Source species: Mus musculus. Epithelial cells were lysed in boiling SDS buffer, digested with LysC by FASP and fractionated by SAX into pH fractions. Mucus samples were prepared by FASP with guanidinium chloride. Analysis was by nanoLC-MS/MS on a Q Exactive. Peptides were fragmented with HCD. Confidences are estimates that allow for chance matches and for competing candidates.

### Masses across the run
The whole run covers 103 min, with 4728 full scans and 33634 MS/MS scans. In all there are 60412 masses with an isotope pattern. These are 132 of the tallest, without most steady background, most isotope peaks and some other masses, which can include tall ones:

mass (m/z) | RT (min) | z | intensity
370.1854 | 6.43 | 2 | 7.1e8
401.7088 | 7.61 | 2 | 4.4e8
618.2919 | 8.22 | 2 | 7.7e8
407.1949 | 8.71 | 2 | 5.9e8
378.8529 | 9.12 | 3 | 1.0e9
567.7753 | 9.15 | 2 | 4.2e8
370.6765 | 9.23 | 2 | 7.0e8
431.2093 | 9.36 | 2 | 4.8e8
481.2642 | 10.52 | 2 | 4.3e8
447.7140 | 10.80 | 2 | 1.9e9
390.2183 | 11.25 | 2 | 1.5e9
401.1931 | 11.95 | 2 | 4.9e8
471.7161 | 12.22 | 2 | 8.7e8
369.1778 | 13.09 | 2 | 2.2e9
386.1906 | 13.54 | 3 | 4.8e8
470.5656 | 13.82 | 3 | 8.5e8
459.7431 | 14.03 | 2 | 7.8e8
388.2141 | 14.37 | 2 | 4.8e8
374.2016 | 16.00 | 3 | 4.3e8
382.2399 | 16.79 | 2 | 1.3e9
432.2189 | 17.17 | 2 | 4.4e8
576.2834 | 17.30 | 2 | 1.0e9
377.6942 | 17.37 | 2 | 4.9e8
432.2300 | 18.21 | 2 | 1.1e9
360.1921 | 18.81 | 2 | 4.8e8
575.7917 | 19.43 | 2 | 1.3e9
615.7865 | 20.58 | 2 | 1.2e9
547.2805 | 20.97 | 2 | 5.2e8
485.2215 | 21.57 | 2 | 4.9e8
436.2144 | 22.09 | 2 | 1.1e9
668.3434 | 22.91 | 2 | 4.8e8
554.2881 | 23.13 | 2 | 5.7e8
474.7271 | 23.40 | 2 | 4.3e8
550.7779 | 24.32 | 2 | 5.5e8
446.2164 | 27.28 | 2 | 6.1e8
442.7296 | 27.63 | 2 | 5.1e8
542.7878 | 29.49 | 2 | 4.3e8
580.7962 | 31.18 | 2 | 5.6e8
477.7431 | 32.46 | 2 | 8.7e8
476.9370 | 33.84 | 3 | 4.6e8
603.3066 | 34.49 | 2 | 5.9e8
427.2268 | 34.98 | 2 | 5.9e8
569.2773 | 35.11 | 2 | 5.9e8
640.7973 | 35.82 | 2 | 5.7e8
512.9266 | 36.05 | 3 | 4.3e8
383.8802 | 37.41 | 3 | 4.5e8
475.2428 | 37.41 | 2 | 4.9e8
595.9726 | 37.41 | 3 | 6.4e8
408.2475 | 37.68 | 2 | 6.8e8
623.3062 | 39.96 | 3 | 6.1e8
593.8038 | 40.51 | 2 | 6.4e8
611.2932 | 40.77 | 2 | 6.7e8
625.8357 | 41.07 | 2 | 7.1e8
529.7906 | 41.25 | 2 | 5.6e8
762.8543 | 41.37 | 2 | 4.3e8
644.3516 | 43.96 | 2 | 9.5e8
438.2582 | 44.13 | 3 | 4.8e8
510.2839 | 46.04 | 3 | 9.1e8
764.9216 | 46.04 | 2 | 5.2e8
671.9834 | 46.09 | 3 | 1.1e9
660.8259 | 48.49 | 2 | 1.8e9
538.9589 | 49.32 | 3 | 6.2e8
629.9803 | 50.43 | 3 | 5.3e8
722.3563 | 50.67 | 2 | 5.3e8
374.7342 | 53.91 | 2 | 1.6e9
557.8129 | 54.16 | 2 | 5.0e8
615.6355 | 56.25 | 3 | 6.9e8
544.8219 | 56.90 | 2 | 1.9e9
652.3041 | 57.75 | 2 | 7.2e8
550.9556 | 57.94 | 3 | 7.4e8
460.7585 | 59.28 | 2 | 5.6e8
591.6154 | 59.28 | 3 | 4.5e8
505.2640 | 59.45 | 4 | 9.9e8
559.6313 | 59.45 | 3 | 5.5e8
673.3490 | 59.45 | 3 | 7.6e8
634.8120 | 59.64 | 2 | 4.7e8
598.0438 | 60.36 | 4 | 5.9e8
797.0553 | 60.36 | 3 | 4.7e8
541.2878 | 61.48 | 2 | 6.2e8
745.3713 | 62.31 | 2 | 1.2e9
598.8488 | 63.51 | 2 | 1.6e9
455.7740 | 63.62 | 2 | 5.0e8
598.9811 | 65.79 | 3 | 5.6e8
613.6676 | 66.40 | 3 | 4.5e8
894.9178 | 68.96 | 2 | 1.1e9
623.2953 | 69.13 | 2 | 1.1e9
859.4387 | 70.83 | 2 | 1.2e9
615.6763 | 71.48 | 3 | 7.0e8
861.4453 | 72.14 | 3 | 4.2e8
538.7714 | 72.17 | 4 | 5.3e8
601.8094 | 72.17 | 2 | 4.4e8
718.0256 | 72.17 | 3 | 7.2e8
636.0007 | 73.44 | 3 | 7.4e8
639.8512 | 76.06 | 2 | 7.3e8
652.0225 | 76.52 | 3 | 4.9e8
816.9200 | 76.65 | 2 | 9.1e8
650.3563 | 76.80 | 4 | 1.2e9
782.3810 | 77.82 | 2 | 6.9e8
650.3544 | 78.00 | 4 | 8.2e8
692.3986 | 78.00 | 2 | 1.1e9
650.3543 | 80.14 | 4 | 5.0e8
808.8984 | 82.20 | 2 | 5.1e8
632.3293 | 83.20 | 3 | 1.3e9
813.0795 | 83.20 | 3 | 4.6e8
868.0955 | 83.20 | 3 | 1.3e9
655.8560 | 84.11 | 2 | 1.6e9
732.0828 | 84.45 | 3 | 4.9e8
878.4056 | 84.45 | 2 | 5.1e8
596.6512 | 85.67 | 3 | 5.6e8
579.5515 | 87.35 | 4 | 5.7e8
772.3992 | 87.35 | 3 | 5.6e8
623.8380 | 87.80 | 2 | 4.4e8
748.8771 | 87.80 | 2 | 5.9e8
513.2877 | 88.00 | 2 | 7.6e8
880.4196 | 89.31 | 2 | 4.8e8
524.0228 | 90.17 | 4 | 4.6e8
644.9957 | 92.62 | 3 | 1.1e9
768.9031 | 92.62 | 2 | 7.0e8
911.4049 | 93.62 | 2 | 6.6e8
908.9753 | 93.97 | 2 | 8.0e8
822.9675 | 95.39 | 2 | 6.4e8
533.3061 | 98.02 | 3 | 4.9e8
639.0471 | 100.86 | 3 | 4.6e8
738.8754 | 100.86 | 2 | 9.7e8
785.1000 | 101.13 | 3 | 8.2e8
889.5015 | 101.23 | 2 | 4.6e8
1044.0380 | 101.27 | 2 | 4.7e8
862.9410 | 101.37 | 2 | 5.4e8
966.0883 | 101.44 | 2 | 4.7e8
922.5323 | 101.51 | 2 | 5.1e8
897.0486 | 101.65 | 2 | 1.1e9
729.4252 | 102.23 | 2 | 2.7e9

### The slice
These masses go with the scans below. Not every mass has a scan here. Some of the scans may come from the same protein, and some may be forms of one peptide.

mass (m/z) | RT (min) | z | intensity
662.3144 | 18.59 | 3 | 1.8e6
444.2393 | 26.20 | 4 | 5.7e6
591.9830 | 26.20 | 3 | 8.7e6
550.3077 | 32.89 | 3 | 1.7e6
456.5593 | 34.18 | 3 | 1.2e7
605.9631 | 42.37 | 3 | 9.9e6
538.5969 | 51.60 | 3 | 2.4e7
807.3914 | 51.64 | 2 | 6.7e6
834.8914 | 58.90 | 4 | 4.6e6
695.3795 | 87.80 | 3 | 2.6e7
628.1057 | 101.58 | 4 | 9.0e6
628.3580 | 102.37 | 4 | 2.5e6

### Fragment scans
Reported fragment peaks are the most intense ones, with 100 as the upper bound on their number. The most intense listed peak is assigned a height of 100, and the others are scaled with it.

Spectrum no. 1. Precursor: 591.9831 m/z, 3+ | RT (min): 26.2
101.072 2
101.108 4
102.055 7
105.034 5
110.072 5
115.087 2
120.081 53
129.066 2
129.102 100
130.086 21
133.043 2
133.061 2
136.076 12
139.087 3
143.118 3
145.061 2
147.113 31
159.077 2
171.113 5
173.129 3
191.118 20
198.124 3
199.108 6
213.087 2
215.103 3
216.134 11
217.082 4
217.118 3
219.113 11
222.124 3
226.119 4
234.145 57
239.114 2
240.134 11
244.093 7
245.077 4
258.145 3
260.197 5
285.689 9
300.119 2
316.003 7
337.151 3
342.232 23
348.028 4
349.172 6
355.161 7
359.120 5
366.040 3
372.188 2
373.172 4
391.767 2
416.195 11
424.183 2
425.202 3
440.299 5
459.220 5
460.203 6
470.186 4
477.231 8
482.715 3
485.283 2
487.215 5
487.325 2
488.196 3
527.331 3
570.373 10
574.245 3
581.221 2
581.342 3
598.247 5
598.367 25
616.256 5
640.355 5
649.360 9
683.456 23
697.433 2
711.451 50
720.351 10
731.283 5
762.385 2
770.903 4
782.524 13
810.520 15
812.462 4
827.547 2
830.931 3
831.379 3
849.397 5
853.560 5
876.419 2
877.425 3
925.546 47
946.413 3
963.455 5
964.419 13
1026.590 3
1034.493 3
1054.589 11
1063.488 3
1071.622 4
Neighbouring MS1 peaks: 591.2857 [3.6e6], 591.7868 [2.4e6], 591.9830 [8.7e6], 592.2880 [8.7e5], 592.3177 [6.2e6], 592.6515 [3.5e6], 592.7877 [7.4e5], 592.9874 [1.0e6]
Top hit: LGIRSALVDEKDQDSK
Match confidence: very high
From: Glutaredoxin-related protein 5, mitochondrial (Glrx5, Q80Y14)
Matched peaks: 129.102: y1-H2O; 234.145: y2; 711.451: b7; 925.546: b9; 147.113: y1; 598.367: b6; 683.456: a7; 130.086: y1-NH3; 810.520: b8; 782.524: a8; 964.419: y8; 216.134: y2-H2O; 1054.589: b10; 240.134: int EK-H2O; 416.195: y7-H2O++; 720.351: y6; 570.373: a6; 649.360: b12++; 477.231: y4; 102.055: E immonium; 244.093: int DQ; 355.161: int DEK-H2O; 460.203: y4-NH3; 349.172: y3; 487.215: int KDQD; 440.299: b4; 459.220: y4-H2O; 849.397: y7; 640.355: b12-H2O++; 171.113: b2; 359.120: int DQD; 373.172: int DEK; 101.108: K immonium; 245.077: int DE; 770.903: b14++; 217.082: int DE-CO; 425.202: y7++; 574.245: y5-H2O; 488.196: int DEKD; 581.342: b6-NH3; 527.331: b5; 217.118: y2-NH3; 215.103: int VD; 1026.590: a10; 143.118: a2; 830.931: y15++; 831.379: y7-H2O; 1063.488: y9; 946.413: y8-H2O; 482.715: y8++; 258.145: int EK; 101.072: Q immonium; 159.077: int SA; 372.188: int KDQ; 762.385: b14-NH3++

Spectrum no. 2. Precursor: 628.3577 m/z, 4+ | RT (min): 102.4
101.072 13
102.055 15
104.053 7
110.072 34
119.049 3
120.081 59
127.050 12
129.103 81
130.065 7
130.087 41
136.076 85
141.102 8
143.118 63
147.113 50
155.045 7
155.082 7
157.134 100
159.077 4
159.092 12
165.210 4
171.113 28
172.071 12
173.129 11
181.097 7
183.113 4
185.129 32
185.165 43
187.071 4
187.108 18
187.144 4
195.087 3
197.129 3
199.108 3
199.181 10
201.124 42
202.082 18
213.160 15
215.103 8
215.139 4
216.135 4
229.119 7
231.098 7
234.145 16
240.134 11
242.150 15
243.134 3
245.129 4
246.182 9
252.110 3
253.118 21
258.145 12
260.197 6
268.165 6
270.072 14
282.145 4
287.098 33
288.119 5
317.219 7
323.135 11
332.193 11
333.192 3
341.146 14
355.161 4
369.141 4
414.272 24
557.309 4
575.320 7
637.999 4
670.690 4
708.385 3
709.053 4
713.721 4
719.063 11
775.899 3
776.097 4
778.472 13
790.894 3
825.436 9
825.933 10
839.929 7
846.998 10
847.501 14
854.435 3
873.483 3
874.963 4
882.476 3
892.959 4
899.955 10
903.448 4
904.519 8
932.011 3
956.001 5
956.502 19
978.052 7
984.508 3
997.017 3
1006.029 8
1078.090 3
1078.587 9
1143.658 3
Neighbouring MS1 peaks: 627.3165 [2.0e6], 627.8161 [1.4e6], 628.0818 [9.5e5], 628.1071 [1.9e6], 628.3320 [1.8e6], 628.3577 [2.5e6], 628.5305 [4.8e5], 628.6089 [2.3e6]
Top hit: ALGISNFNHFQIERLLNKPGLK as its M+1 isotope
Match confidence: low
Other contenders: ALGISNFN[+0.9840]HFQIERLLNKPGLK (very low)
From: Aldo-keto reductase family 1 member B7 (Akr1b7, P21300)
Matched peaks (first sequence): 157.134: a2; 129.103: y1-H2O; 120.081: F immonium; 147.113: y1; 130.087: y1-NH3; 110.072: H immonium; 185.129: b2; 414.272: y4; 102.055: E immonium; 242.150: b3; 847.501: y14++ 13C; 101.072: Q immonium; 778.472: y13++; 258.145: int GIS; 240.134: int GIS-H2O; 719.063: y18+++; 846.998: y14++; 1078.587: y18++ 13C; 317.219: y3; 268.165: int PGL; 260.197: y2; 1078.090: y18++

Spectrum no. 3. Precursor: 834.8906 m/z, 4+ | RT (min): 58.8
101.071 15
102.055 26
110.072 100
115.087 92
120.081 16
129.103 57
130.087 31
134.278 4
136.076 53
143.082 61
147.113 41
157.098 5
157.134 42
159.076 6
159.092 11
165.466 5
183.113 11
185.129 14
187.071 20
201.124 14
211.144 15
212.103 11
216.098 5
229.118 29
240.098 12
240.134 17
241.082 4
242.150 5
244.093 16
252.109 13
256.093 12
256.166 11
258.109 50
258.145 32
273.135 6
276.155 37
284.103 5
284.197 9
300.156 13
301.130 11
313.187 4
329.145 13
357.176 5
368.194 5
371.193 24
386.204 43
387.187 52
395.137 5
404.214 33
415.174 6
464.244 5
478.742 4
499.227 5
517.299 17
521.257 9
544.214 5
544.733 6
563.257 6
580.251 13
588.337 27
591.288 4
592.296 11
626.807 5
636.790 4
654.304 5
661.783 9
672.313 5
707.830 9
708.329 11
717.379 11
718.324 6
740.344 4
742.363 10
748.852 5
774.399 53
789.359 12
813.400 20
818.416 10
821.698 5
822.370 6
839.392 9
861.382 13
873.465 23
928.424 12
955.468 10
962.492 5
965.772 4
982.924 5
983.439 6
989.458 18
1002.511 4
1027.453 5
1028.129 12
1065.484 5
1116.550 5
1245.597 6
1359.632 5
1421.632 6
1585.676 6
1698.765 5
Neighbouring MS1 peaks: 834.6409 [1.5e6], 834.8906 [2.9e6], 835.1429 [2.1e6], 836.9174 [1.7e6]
Top hit: AAIDAGYRHIDC[+57.0215]AYVYHNENEVGEAIQEK as its M+1 isotope
Match confidence: very high
From: Aldo-keto reductase family 1 member B7 (Akr1b7, P21300)
Matched peaks: 110.072: H immonium; 115.087: a2; 143.082: b2; 129.103: y1-H2O; 136.076: Y immonium; 774.399: y7; 387.187: y3-NH3; 258.109: int QE; 386.204: y3-H2O; 157.134: int AI-CO; 147.113: y1; 276.155: y2; 404.214: y3; 258.145: y2-H2O; 130.087: y1-NH3; 229.118: int ID; 588.337: y5; 102.055: E immonium; 371.193: b4; 873.465: y8; 187.071: int DA; 517.299: y4; 244.093: int NE; 101.071: Q immonium; 201.124: int ID-CO; 185.129: int AI; 252.109: int HN; 300.156: int AID; 789.359: b14++; 240.098: int QE-H2O; 256.166: b3; 301.130: int YH; 592.296: b11++; 717.379: y6; 708.329: b13++ 13C; 955.468: b9; 818.416: b8; 707.830: b13++; 273.135: int YH-CO; 718.324: y18+++; 159.076: int DA-CO; 1245.597: y11; 415.174: int YHN; 216.098: int NE-CO; 242.150: int IQ; 748.852: y13++; 672.313: b12++; 1116.550: y10; 821.698: b21+++; 357.176: int IDAG; 544.214: int YHNE; 1359.632: y12; 395.137: int C[+57.0215]AY; 157.098: int VG; 313.187: int AIQ; 740.344: y13-NH3++; 1002.511: y9

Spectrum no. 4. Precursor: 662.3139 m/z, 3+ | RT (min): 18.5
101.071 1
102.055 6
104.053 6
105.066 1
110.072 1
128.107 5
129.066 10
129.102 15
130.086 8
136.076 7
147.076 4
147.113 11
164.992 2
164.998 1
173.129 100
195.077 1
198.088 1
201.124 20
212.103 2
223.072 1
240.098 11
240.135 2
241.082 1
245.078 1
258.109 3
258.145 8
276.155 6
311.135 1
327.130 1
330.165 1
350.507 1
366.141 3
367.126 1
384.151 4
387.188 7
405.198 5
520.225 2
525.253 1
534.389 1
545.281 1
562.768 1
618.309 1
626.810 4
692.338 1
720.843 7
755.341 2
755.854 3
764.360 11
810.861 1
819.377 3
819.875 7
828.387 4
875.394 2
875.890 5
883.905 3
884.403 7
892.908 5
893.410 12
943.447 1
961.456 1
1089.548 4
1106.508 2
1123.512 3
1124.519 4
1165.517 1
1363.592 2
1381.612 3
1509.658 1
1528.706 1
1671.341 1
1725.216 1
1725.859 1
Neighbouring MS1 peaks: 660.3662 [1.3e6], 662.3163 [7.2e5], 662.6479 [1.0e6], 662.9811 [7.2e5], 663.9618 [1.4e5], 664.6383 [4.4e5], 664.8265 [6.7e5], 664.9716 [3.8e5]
Top hit: SIEQSGMYGVREKDEEK
Match confidence: very high
From: Protein CEBPZOS (Cebpzos, Q8BTE5)
Matched peaks: 173.129: a2; 201.124: b2; 129.102: y1-H2O; 764.360: y13++; 240.098: int EQ-H2O; 147.113: y1; 258.145: y2-H2O; 130.086: y1-NH3; 136.076: Y immonium; 819.875: y14-NH3++; 387.188: y3-H2O; 884.403: y15-NH3++; 720.843: y12++; 104.053: M immonium; 276.155: y2; 102.055: E immonium; 892.908: y15++; 405.198: y3; 828.387: y14++; 626.810: y10++; 1089.548: y9; 258.109: int EQ; 819.377: y14-H2O++; 883.905: y15-H2O++; 520.225: y4; 330.165: b3; 101.071: Q immonium; 245.078: int DE; 692.338: y11++; 545.281: y9++

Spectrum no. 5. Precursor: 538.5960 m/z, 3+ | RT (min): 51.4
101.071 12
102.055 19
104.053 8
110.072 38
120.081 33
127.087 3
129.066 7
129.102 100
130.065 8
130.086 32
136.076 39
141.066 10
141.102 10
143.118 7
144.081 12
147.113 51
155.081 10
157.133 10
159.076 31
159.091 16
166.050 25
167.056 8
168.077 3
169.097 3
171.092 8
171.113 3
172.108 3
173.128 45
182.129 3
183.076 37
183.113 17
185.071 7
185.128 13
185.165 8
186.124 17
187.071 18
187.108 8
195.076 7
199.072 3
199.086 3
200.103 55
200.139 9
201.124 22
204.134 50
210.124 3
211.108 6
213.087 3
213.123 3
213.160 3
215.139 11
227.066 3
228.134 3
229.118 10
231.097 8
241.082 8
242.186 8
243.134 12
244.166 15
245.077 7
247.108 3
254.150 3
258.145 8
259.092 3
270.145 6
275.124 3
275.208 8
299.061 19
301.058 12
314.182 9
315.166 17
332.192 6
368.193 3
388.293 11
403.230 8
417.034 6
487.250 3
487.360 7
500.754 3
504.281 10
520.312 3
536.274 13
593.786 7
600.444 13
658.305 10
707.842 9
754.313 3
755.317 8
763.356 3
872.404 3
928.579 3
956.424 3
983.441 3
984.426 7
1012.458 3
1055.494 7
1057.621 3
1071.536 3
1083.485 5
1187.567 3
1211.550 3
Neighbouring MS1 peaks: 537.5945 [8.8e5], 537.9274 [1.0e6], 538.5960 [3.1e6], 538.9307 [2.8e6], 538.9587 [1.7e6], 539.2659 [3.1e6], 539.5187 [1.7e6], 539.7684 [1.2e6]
Top hit: AQVEDAFRYMAQGK
Match confidence: very high
From: Fatty acid synthase (Fasn, P19096)
Matched peaks: 129.102: y1-H2O; 200.103: b2; 147.113: y1; 204.134: y2; 136.076: Y immonium; 183.076: b2-NH3; 120.081: F immonium; 130.086: y1-NH3; 102.055: E immonium; 186.124: y2-H2O; 315.166: y3-NH3; 536.274: y9++; 101.071: Q immonium; 658.305: y11++; 707.842: y12++; 314.182: y3-H2O; 403.230: y4; 187.108: y2-NH3; 104.053: M immonium; 593.786: y10++; 332.192: y3; 172.108: a2; 1211.550: b10; 1071.536: y9; 500.754: y8++; 763.356: y13-NH3++

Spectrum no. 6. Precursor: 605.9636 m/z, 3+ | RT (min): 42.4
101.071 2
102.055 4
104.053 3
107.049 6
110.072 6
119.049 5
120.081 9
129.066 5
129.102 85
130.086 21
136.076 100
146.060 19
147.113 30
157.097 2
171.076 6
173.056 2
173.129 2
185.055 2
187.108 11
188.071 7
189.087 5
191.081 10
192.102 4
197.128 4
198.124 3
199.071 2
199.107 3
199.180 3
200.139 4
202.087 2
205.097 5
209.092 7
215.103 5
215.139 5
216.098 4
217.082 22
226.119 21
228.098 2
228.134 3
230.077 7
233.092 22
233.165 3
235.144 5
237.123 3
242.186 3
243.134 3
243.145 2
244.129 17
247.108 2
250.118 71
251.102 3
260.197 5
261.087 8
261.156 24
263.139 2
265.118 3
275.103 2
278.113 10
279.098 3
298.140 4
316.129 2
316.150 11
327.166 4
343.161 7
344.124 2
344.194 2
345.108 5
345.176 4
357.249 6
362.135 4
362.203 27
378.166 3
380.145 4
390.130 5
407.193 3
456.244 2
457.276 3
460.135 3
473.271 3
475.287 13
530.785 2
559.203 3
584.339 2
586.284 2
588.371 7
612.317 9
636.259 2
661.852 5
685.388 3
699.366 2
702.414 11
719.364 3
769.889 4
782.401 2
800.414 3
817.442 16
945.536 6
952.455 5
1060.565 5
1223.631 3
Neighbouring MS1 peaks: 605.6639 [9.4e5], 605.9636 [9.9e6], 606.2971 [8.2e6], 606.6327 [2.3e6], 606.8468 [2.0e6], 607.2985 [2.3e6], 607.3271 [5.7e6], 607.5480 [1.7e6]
Top hit: NYTDVYDKN[+0.9840]NLLTNK
Match confidence: high
From: Guanine deaminase (Gda, Q9R111)
Matched peaks: 136.076: Y immonium; 129.102: y1-H2O; 250.118: a2; 147.113: y1; 362.203: y3; 261.156: y2; 217.082: int TD; 130.086: y1-NH3; 244.129: y2-NH3; 817.442: y7; 475.287: y4; 187.108: int DV-CO; 702.414: y6; 316.150: int TDV; 278.113: b2; 612.317: y10++; 261.087: b2-NH3; 588.371: y5; 343.161: int N[+0.9840]NL; 230.077: int N[+0.9840]N; 945.536: y8; 215.139: int LT; 1060.565: y9; 235.144: int VY-CO; 661.852: y11++; 189.087: int TD-CO; 215.103: int DV; 200.139: int NL-CO; 345.176: y3-NH3; 216.098: int TN; 362.135: b3-NH3; 769.889: y13++; 197.128: int LT-H2O; 380.145: int YTD; 298.140: int TDV-H2O; 685.388: y6-NH3; 378.166: int DVY; 237.123: int YT-CO; 251.102: int YD-CO; 1223.631: y10; 228.134: int NL; 719.364: y12++; 800.414: y7-NH3; 279.098: int YD; 265.118: int YT; 457.276: y4-H2O; 407.193: int YDK; 473.271: y8++; 344.194: y3-H2O; 247.108: int YT-H2O; 243.145: y2-H2O; 530.785: y9++; 456.244: int N[+0.9840]NLL; 263.139: int VY; 199.071: int TD-H2O

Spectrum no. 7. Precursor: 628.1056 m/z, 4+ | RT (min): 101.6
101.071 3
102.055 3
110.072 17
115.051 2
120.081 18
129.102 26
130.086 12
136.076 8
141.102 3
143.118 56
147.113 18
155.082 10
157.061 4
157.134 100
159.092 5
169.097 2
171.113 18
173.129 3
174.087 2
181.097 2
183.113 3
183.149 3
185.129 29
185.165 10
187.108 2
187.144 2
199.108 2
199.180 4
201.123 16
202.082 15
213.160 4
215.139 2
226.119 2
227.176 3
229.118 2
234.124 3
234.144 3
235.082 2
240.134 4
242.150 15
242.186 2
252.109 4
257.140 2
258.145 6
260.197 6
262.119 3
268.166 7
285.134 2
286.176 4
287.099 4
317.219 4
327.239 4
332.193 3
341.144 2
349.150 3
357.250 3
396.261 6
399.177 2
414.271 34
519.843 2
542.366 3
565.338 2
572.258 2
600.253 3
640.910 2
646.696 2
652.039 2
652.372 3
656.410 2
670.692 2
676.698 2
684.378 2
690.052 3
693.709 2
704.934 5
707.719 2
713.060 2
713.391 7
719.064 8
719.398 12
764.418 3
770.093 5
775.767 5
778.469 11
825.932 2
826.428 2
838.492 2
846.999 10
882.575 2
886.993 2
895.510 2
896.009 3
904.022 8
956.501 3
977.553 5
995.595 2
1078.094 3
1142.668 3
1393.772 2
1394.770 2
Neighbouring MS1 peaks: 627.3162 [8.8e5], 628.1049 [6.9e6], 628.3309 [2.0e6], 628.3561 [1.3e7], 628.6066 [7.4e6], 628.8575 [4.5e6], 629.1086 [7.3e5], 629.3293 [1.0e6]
Top hit: ALGISNFNHFQIERLLNKPGLK
Match confidence: very high
From: Aldo-keto reductase family 1 member B7 (Akr1b7, P21300)
Matched peaks: 157.134: a2; 143.118: int LG-CO; 414.271: y4; 185.129: b2; 129.102: y1-H2O; 120.081: F immonium; 147.113: y1; 171.113: int LG; 110.072: H immonium; 201.123: int IS; 242.150: b3; 202.082: int SN; 130.086: y1-NH3; 719.398: y18+++ 13C; 778.469: y13++; 846.999: y14++; 155.082: int PG; 904.022: y15++; 719.064: y18+++; 268.166: int PGL; 258.145: int GIS; 396.261: y4-H2O; 260.197: y2; 775.767: y20+++; 977.553: y16++; 704.934: y12++; 252.109: int NH; 240.134: int GIS-H2O; 317.219: y3; 199.180: int LL-CO; 349.150: int SNF; 227.176: int LL; 1078.094: y18++; 542.366: y5; 234.124: int NF-CO; 262.119: int NF; 101.071: Q immonium; 102.055: E immonium; 652.372: y16+++ 13C; 690.052: y17+++; 173.129: int IS-CO; 896.009: y15-NH3++ 13C; 183.113: int IS-H2O; 285.134: int HF; 399.177: int FNH; 656.410: y6; 895.510: y15-NH3++; 838.492: y14-NH3++; 640.910: y11++; 174.087: int SN-CO; 652.039: y16+++; 257.140: int HF-CO; 882.575: y8; 242.186: y2-H2O; 519.843: y9++

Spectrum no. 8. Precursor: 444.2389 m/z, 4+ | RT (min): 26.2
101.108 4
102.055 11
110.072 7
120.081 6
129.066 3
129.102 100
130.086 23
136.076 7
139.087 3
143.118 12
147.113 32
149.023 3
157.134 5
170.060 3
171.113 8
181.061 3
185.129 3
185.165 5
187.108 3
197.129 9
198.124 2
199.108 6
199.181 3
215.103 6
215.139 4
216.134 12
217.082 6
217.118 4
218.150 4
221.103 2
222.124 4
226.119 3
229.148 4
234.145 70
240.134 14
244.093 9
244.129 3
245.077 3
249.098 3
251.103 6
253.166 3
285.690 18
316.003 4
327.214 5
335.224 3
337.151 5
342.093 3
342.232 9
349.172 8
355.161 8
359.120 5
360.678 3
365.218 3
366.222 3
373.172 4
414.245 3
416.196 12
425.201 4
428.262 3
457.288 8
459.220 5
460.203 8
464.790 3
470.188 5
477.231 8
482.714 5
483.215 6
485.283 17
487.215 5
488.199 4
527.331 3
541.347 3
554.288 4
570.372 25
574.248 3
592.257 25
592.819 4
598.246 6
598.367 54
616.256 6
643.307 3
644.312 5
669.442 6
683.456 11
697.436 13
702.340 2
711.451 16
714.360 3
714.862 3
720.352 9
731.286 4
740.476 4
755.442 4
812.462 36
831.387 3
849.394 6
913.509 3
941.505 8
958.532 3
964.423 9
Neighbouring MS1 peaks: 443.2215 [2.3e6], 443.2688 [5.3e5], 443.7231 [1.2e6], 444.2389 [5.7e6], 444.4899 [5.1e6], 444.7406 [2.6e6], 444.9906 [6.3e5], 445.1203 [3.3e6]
Same neutral mass as scan 1, in a different charge state and at about the same time. Recurring here: scan 1's y2, y3, y4, y6, y7, y7++, y8 and y8++.
Top hit: LGIRSALVDEKDQDSK
Match confidence: very high
From: Glutaredoxin-related protein 5, mitochondrial (Glrx5, Q80Y14)
Matched peaks: 129.102: y1-H2O; 234.145: y2; 598.367: b6; 147.113: y1; 570.372: a6; 592.257: y5; 130.086: y1-NH3; 711.451: b7; 143.118: a2; 216.134: y2-H2O; 416.196: y7-H2O++; 102.055: E immonium; 683.456: a7; 720.352: y6; 964.423: y8; 477.231: y4; 355.161: int DEK-H2O; 171.113: b2; 349.172: y3; 460.203: y4-NH3; 483.215: y8++ 13C; 849.394: y7; 482.714: y8++; 327.214: int GIR; 359.120: int DQD; 459.220: y4-H2O; 487.215: int KDQD; 425.201: y7++; 101.108: K immonium; 373.172: int DEK; 488.199: int DEKD; 217.118: y2-NH3; 554.288: y15+++; 360.678: y6++; 414.245: int GIRS; 428.262: int IRSA; 527.331: b5; 574.248: y5-H2O; 831.387: y7-H2O; 702.340: y6-H2O

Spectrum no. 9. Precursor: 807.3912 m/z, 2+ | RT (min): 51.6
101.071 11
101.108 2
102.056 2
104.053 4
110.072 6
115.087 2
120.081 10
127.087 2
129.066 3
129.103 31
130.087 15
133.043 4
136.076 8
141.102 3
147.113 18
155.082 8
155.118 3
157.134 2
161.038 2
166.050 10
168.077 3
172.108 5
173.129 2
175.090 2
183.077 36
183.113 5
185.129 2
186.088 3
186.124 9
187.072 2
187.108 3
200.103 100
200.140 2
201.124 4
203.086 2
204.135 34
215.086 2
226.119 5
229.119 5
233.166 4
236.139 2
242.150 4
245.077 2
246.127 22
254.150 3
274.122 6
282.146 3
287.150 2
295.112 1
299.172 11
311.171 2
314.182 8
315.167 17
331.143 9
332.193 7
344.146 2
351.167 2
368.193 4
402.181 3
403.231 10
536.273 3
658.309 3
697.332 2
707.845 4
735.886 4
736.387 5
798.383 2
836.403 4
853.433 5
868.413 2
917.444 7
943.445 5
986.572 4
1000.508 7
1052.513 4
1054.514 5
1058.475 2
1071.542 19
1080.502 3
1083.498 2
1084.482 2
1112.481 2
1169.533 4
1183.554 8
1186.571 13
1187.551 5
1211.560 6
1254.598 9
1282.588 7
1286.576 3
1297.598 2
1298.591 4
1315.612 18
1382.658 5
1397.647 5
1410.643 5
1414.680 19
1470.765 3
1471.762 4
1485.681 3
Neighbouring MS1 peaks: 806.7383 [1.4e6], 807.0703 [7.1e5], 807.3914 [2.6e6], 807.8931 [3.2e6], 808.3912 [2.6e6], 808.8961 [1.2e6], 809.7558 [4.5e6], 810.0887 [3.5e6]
The same neutral mass as scan 5, at another charge and at about the same time. Shared peaks include that scan's y1, y2, y3, y4, y9, y9++, y11++ and y12++.
Top hit: AQVEDAFRYMAQGK
Match confidence: very high
From: Fatty acid synthase (Fasn, P19096)
Matched peaks: 200.103: b2; 183.077: b2-NH3; 204.135: y2; 129.103: y1-H2O; 1414.680: y12; 1071.542: y9; 1315.612: y11; 147.113: y1; 315.167: y3-NH3; 130.087: y1-NH3; 1186.571: y10; 101.071: Q immonium; 299.172: b3; 120.081: F immonium; 403.231: y4; 186.124: y2-H2O; 1254.598: a11; 331.143: int MAQ; 136.076: Y immonium; 314.182: y3-H2O; 1183.554: a10; 1000.508: y8; 1282.588: b11; 332.193: y3; 917.444: b8; 1211.560: b10; 1382.658: a12; 229.119: int VE; 172.108: a2; 1410.643: b12; 1054.514: y9-NH3; 1397.647: y12-NH3; 853.433: y7; 1169.533: y10-NH3; 1052.513: a9; 707.845: y12++; 201.124: int VE-CO; 1298.591: y11-NH3; 104.053: M immonium; 836.403: y7-NH3; 186.088: int QG; 536.273: y9++; 658.309: y11++; 187.108: y2-NH3; 1080.502: b9; 282.146: b3-NH3; 697.332: y6; 344.146: int VED; 798.383: parent-H2O++; 101.108: K immonium; 175.090: int MA-CO; 245.077: int ED; 187.072: int DA; 1297.598: y11-H2O; 102.056: E immonium; 203.086: int MA; 295.112: int YM

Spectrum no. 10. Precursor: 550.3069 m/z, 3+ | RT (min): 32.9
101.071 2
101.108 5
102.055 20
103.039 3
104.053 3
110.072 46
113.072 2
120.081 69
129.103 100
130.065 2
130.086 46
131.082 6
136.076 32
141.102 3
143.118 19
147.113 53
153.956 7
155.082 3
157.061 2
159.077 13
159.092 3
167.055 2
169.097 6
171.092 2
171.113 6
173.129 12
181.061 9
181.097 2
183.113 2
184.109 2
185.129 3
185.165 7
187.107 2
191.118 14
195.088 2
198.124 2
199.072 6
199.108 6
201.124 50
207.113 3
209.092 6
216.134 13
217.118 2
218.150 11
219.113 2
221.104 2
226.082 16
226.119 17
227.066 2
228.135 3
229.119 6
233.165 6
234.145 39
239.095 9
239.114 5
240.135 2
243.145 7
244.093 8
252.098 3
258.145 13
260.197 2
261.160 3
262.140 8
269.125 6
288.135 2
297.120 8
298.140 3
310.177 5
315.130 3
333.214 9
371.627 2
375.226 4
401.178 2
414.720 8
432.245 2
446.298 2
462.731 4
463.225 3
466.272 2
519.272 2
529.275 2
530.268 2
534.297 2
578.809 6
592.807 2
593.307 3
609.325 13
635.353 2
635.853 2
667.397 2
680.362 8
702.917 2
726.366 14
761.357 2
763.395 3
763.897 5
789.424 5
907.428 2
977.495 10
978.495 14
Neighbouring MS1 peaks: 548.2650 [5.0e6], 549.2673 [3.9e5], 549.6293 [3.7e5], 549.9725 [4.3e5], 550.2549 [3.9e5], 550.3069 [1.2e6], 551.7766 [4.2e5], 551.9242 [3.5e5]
Top hit: ENAVKREDLFIVSK as its M+1 isotope
Match confidence: moderate
From: Aldo-keto reductase family 1 member B7 (Akr1b7, P21300), if the peptide is right
Matched peaks: 129.103: y1-H2O; 120.081: F immonium; 147.113: y1; 130.086: y1-NH3; 234.145: y2; 102.055: a1; 226.082: b2-H2O; 216.134: y2-H2O; 333.214: y3; 297.120: b3-H2O; 244.093: b2; 101.108: K immonium; 462.731: b8-H2O++; 315.130: b3; 463.225: b8-NH3++; 593.307: b10-H2O++ 13C; 519.272: b9-H2O++; 592.807: b10-H2O++; 401.178: int RED; 702.917: y12++; 529.275: int KRED; 667.397: y11++; 446.298: y4; 217.118: y2-NH3; 227.066: b2-NH3

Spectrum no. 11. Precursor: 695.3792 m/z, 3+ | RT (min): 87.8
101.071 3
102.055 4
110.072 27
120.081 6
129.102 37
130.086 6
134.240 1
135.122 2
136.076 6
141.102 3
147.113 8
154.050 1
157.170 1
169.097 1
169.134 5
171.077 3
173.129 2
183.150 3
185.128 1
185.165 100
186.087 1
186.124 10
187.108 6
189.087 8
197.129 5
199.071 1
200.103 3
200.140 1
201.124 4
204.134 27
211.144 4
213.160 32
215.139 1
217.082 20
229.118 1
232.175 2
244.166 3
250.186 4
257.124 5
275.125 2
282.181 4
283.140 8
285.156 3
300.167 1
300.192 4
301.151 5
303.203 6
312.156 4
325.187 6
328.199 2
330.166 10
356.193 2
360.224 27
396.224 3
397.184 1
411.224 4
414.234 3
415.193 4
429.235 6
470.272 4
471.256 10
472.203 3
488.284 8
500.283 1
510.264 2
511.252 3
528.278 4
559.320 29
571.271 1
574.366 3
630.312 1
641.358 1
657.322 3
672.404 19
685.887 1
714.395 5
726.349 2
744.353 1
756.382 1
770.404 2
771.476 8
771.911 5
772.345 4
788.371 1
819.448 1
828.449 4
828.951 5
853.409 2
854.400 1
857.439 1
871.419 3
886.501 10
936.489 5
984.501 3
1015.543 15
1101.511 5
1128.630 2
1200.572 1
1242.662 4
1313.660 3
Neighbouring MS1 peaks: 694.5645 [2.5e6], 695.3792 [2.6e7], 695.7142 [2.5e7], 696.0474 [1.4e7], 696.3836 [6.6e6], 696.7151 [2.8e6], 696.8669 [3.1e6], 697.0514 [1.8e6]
Top hit: VISELN[+0.9840]GKNIEDVIAQGVGK
Match confidence: very high
From: Large ribosomal subunit protein P2 (Rplp2, P99027)
Matched peaks: 185.165: a2; 129.102: y1-H2O; 213.160: b2; 559.320: y6; 360.224: y4; 204.134: y2; 217.082: int SE; 672.404: y7; 1015.543: y10; 471.256: y5-NH3; 186.124: y2-H2O; 886.501: y9; 330.166: int ISE; 488.284: y5; 189.087: int SE-CO; 147.113: y1; 771.476: y8; 303.203: y3; 130.086: y1-NH3; 187.108: y2-NH3; 429.235: b4; 936.489: y18++; 771.911: y15++; 257.124: int AQG; 828.951: y16++ 13C; 301.151: int N[+0.9840]GK; 714.395: y14++; 1242.662: y12; 411.224: b4-H2O; 828.449: y16++; 415.193: int N[+0.9840]GKN; 201.124: int IS; 312.156: int ISE-H2O; 300.192: b3; 282.181: b3-H2O; 102.055: E immonium; 414.234: int LN[+0.9840]GK; 200.103: int AQ; 101.071: Q immonium; 472.203: int NIED; 285.156: int QGV; 1313.660: b12; 173.129: int IS-CO; 356.193: int AQGV; 1128.630: y11; 186.087: int QG; 300.167: int GKN; 199.071: int SE-H2O; 819.448: y16-H2O++; 685.887: y13++; 229.118: int LN[+0.9840]; 185.128: int IA

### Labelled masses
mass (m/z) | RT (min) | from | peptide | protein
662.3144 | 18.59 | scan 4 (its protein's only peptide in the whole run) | SIEQSGMYGVREKDEEK | Cebpzos (rests on one peptide)
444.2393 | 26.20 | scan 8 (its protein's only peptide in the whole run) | LGIRSALVDEKDQDSK | Glrx5 (rests on one peptide)
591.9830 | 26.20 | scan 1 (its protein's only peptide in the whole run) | LGIRSALVDEKDQDSK | Glrx5 (rests on one peptide)
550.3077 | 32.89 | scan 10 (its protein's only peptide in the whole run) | ENAVKREDLFIVSK as its M+1 isotope (uncertain) | Akr1b7, if the peptide is right (rests on one peptide)
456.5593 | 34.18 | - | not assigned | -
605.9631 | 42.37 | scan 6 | NYTDVYDKN[+0.9840]NLLTNK | Gda
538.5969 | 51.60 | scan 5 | AQVEDAFRYMAQGK | Fasn
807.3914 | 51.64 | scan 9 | AQVEDAFRYMAQGK | Fasn
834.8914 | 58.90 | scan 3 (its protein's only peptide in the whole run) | AAIDAGYRHIDC[+57.0215]AYVYHNENEVGEAIQEK as its M+1 isotope | Akr1b7 (rests on one peptide)
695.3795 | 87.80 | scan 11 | VISELN[+0.9840]GKNIEDVIAQGVGK | Rplp2
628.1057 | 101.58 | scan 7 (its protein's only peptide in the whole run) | ALGISNFNHFQIERLLNKPGLK | Akr1b7 (rests on one peptide)
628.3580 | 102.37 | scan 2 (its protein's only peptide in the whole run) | ALGISNFNHFQIERLLNKPGLK as its M+1 isotope (uncertain) | Akr1b7 (rests on one peptide)

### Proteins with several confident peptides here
- Scans 2, 3 and 7: 2 peptides of Aldo-keto reductase family 1 member B7 (Akr1b7, P21300). These scans cover residues 34-62 and 156-177 of its 316 residues. Scan 10 may belong here too.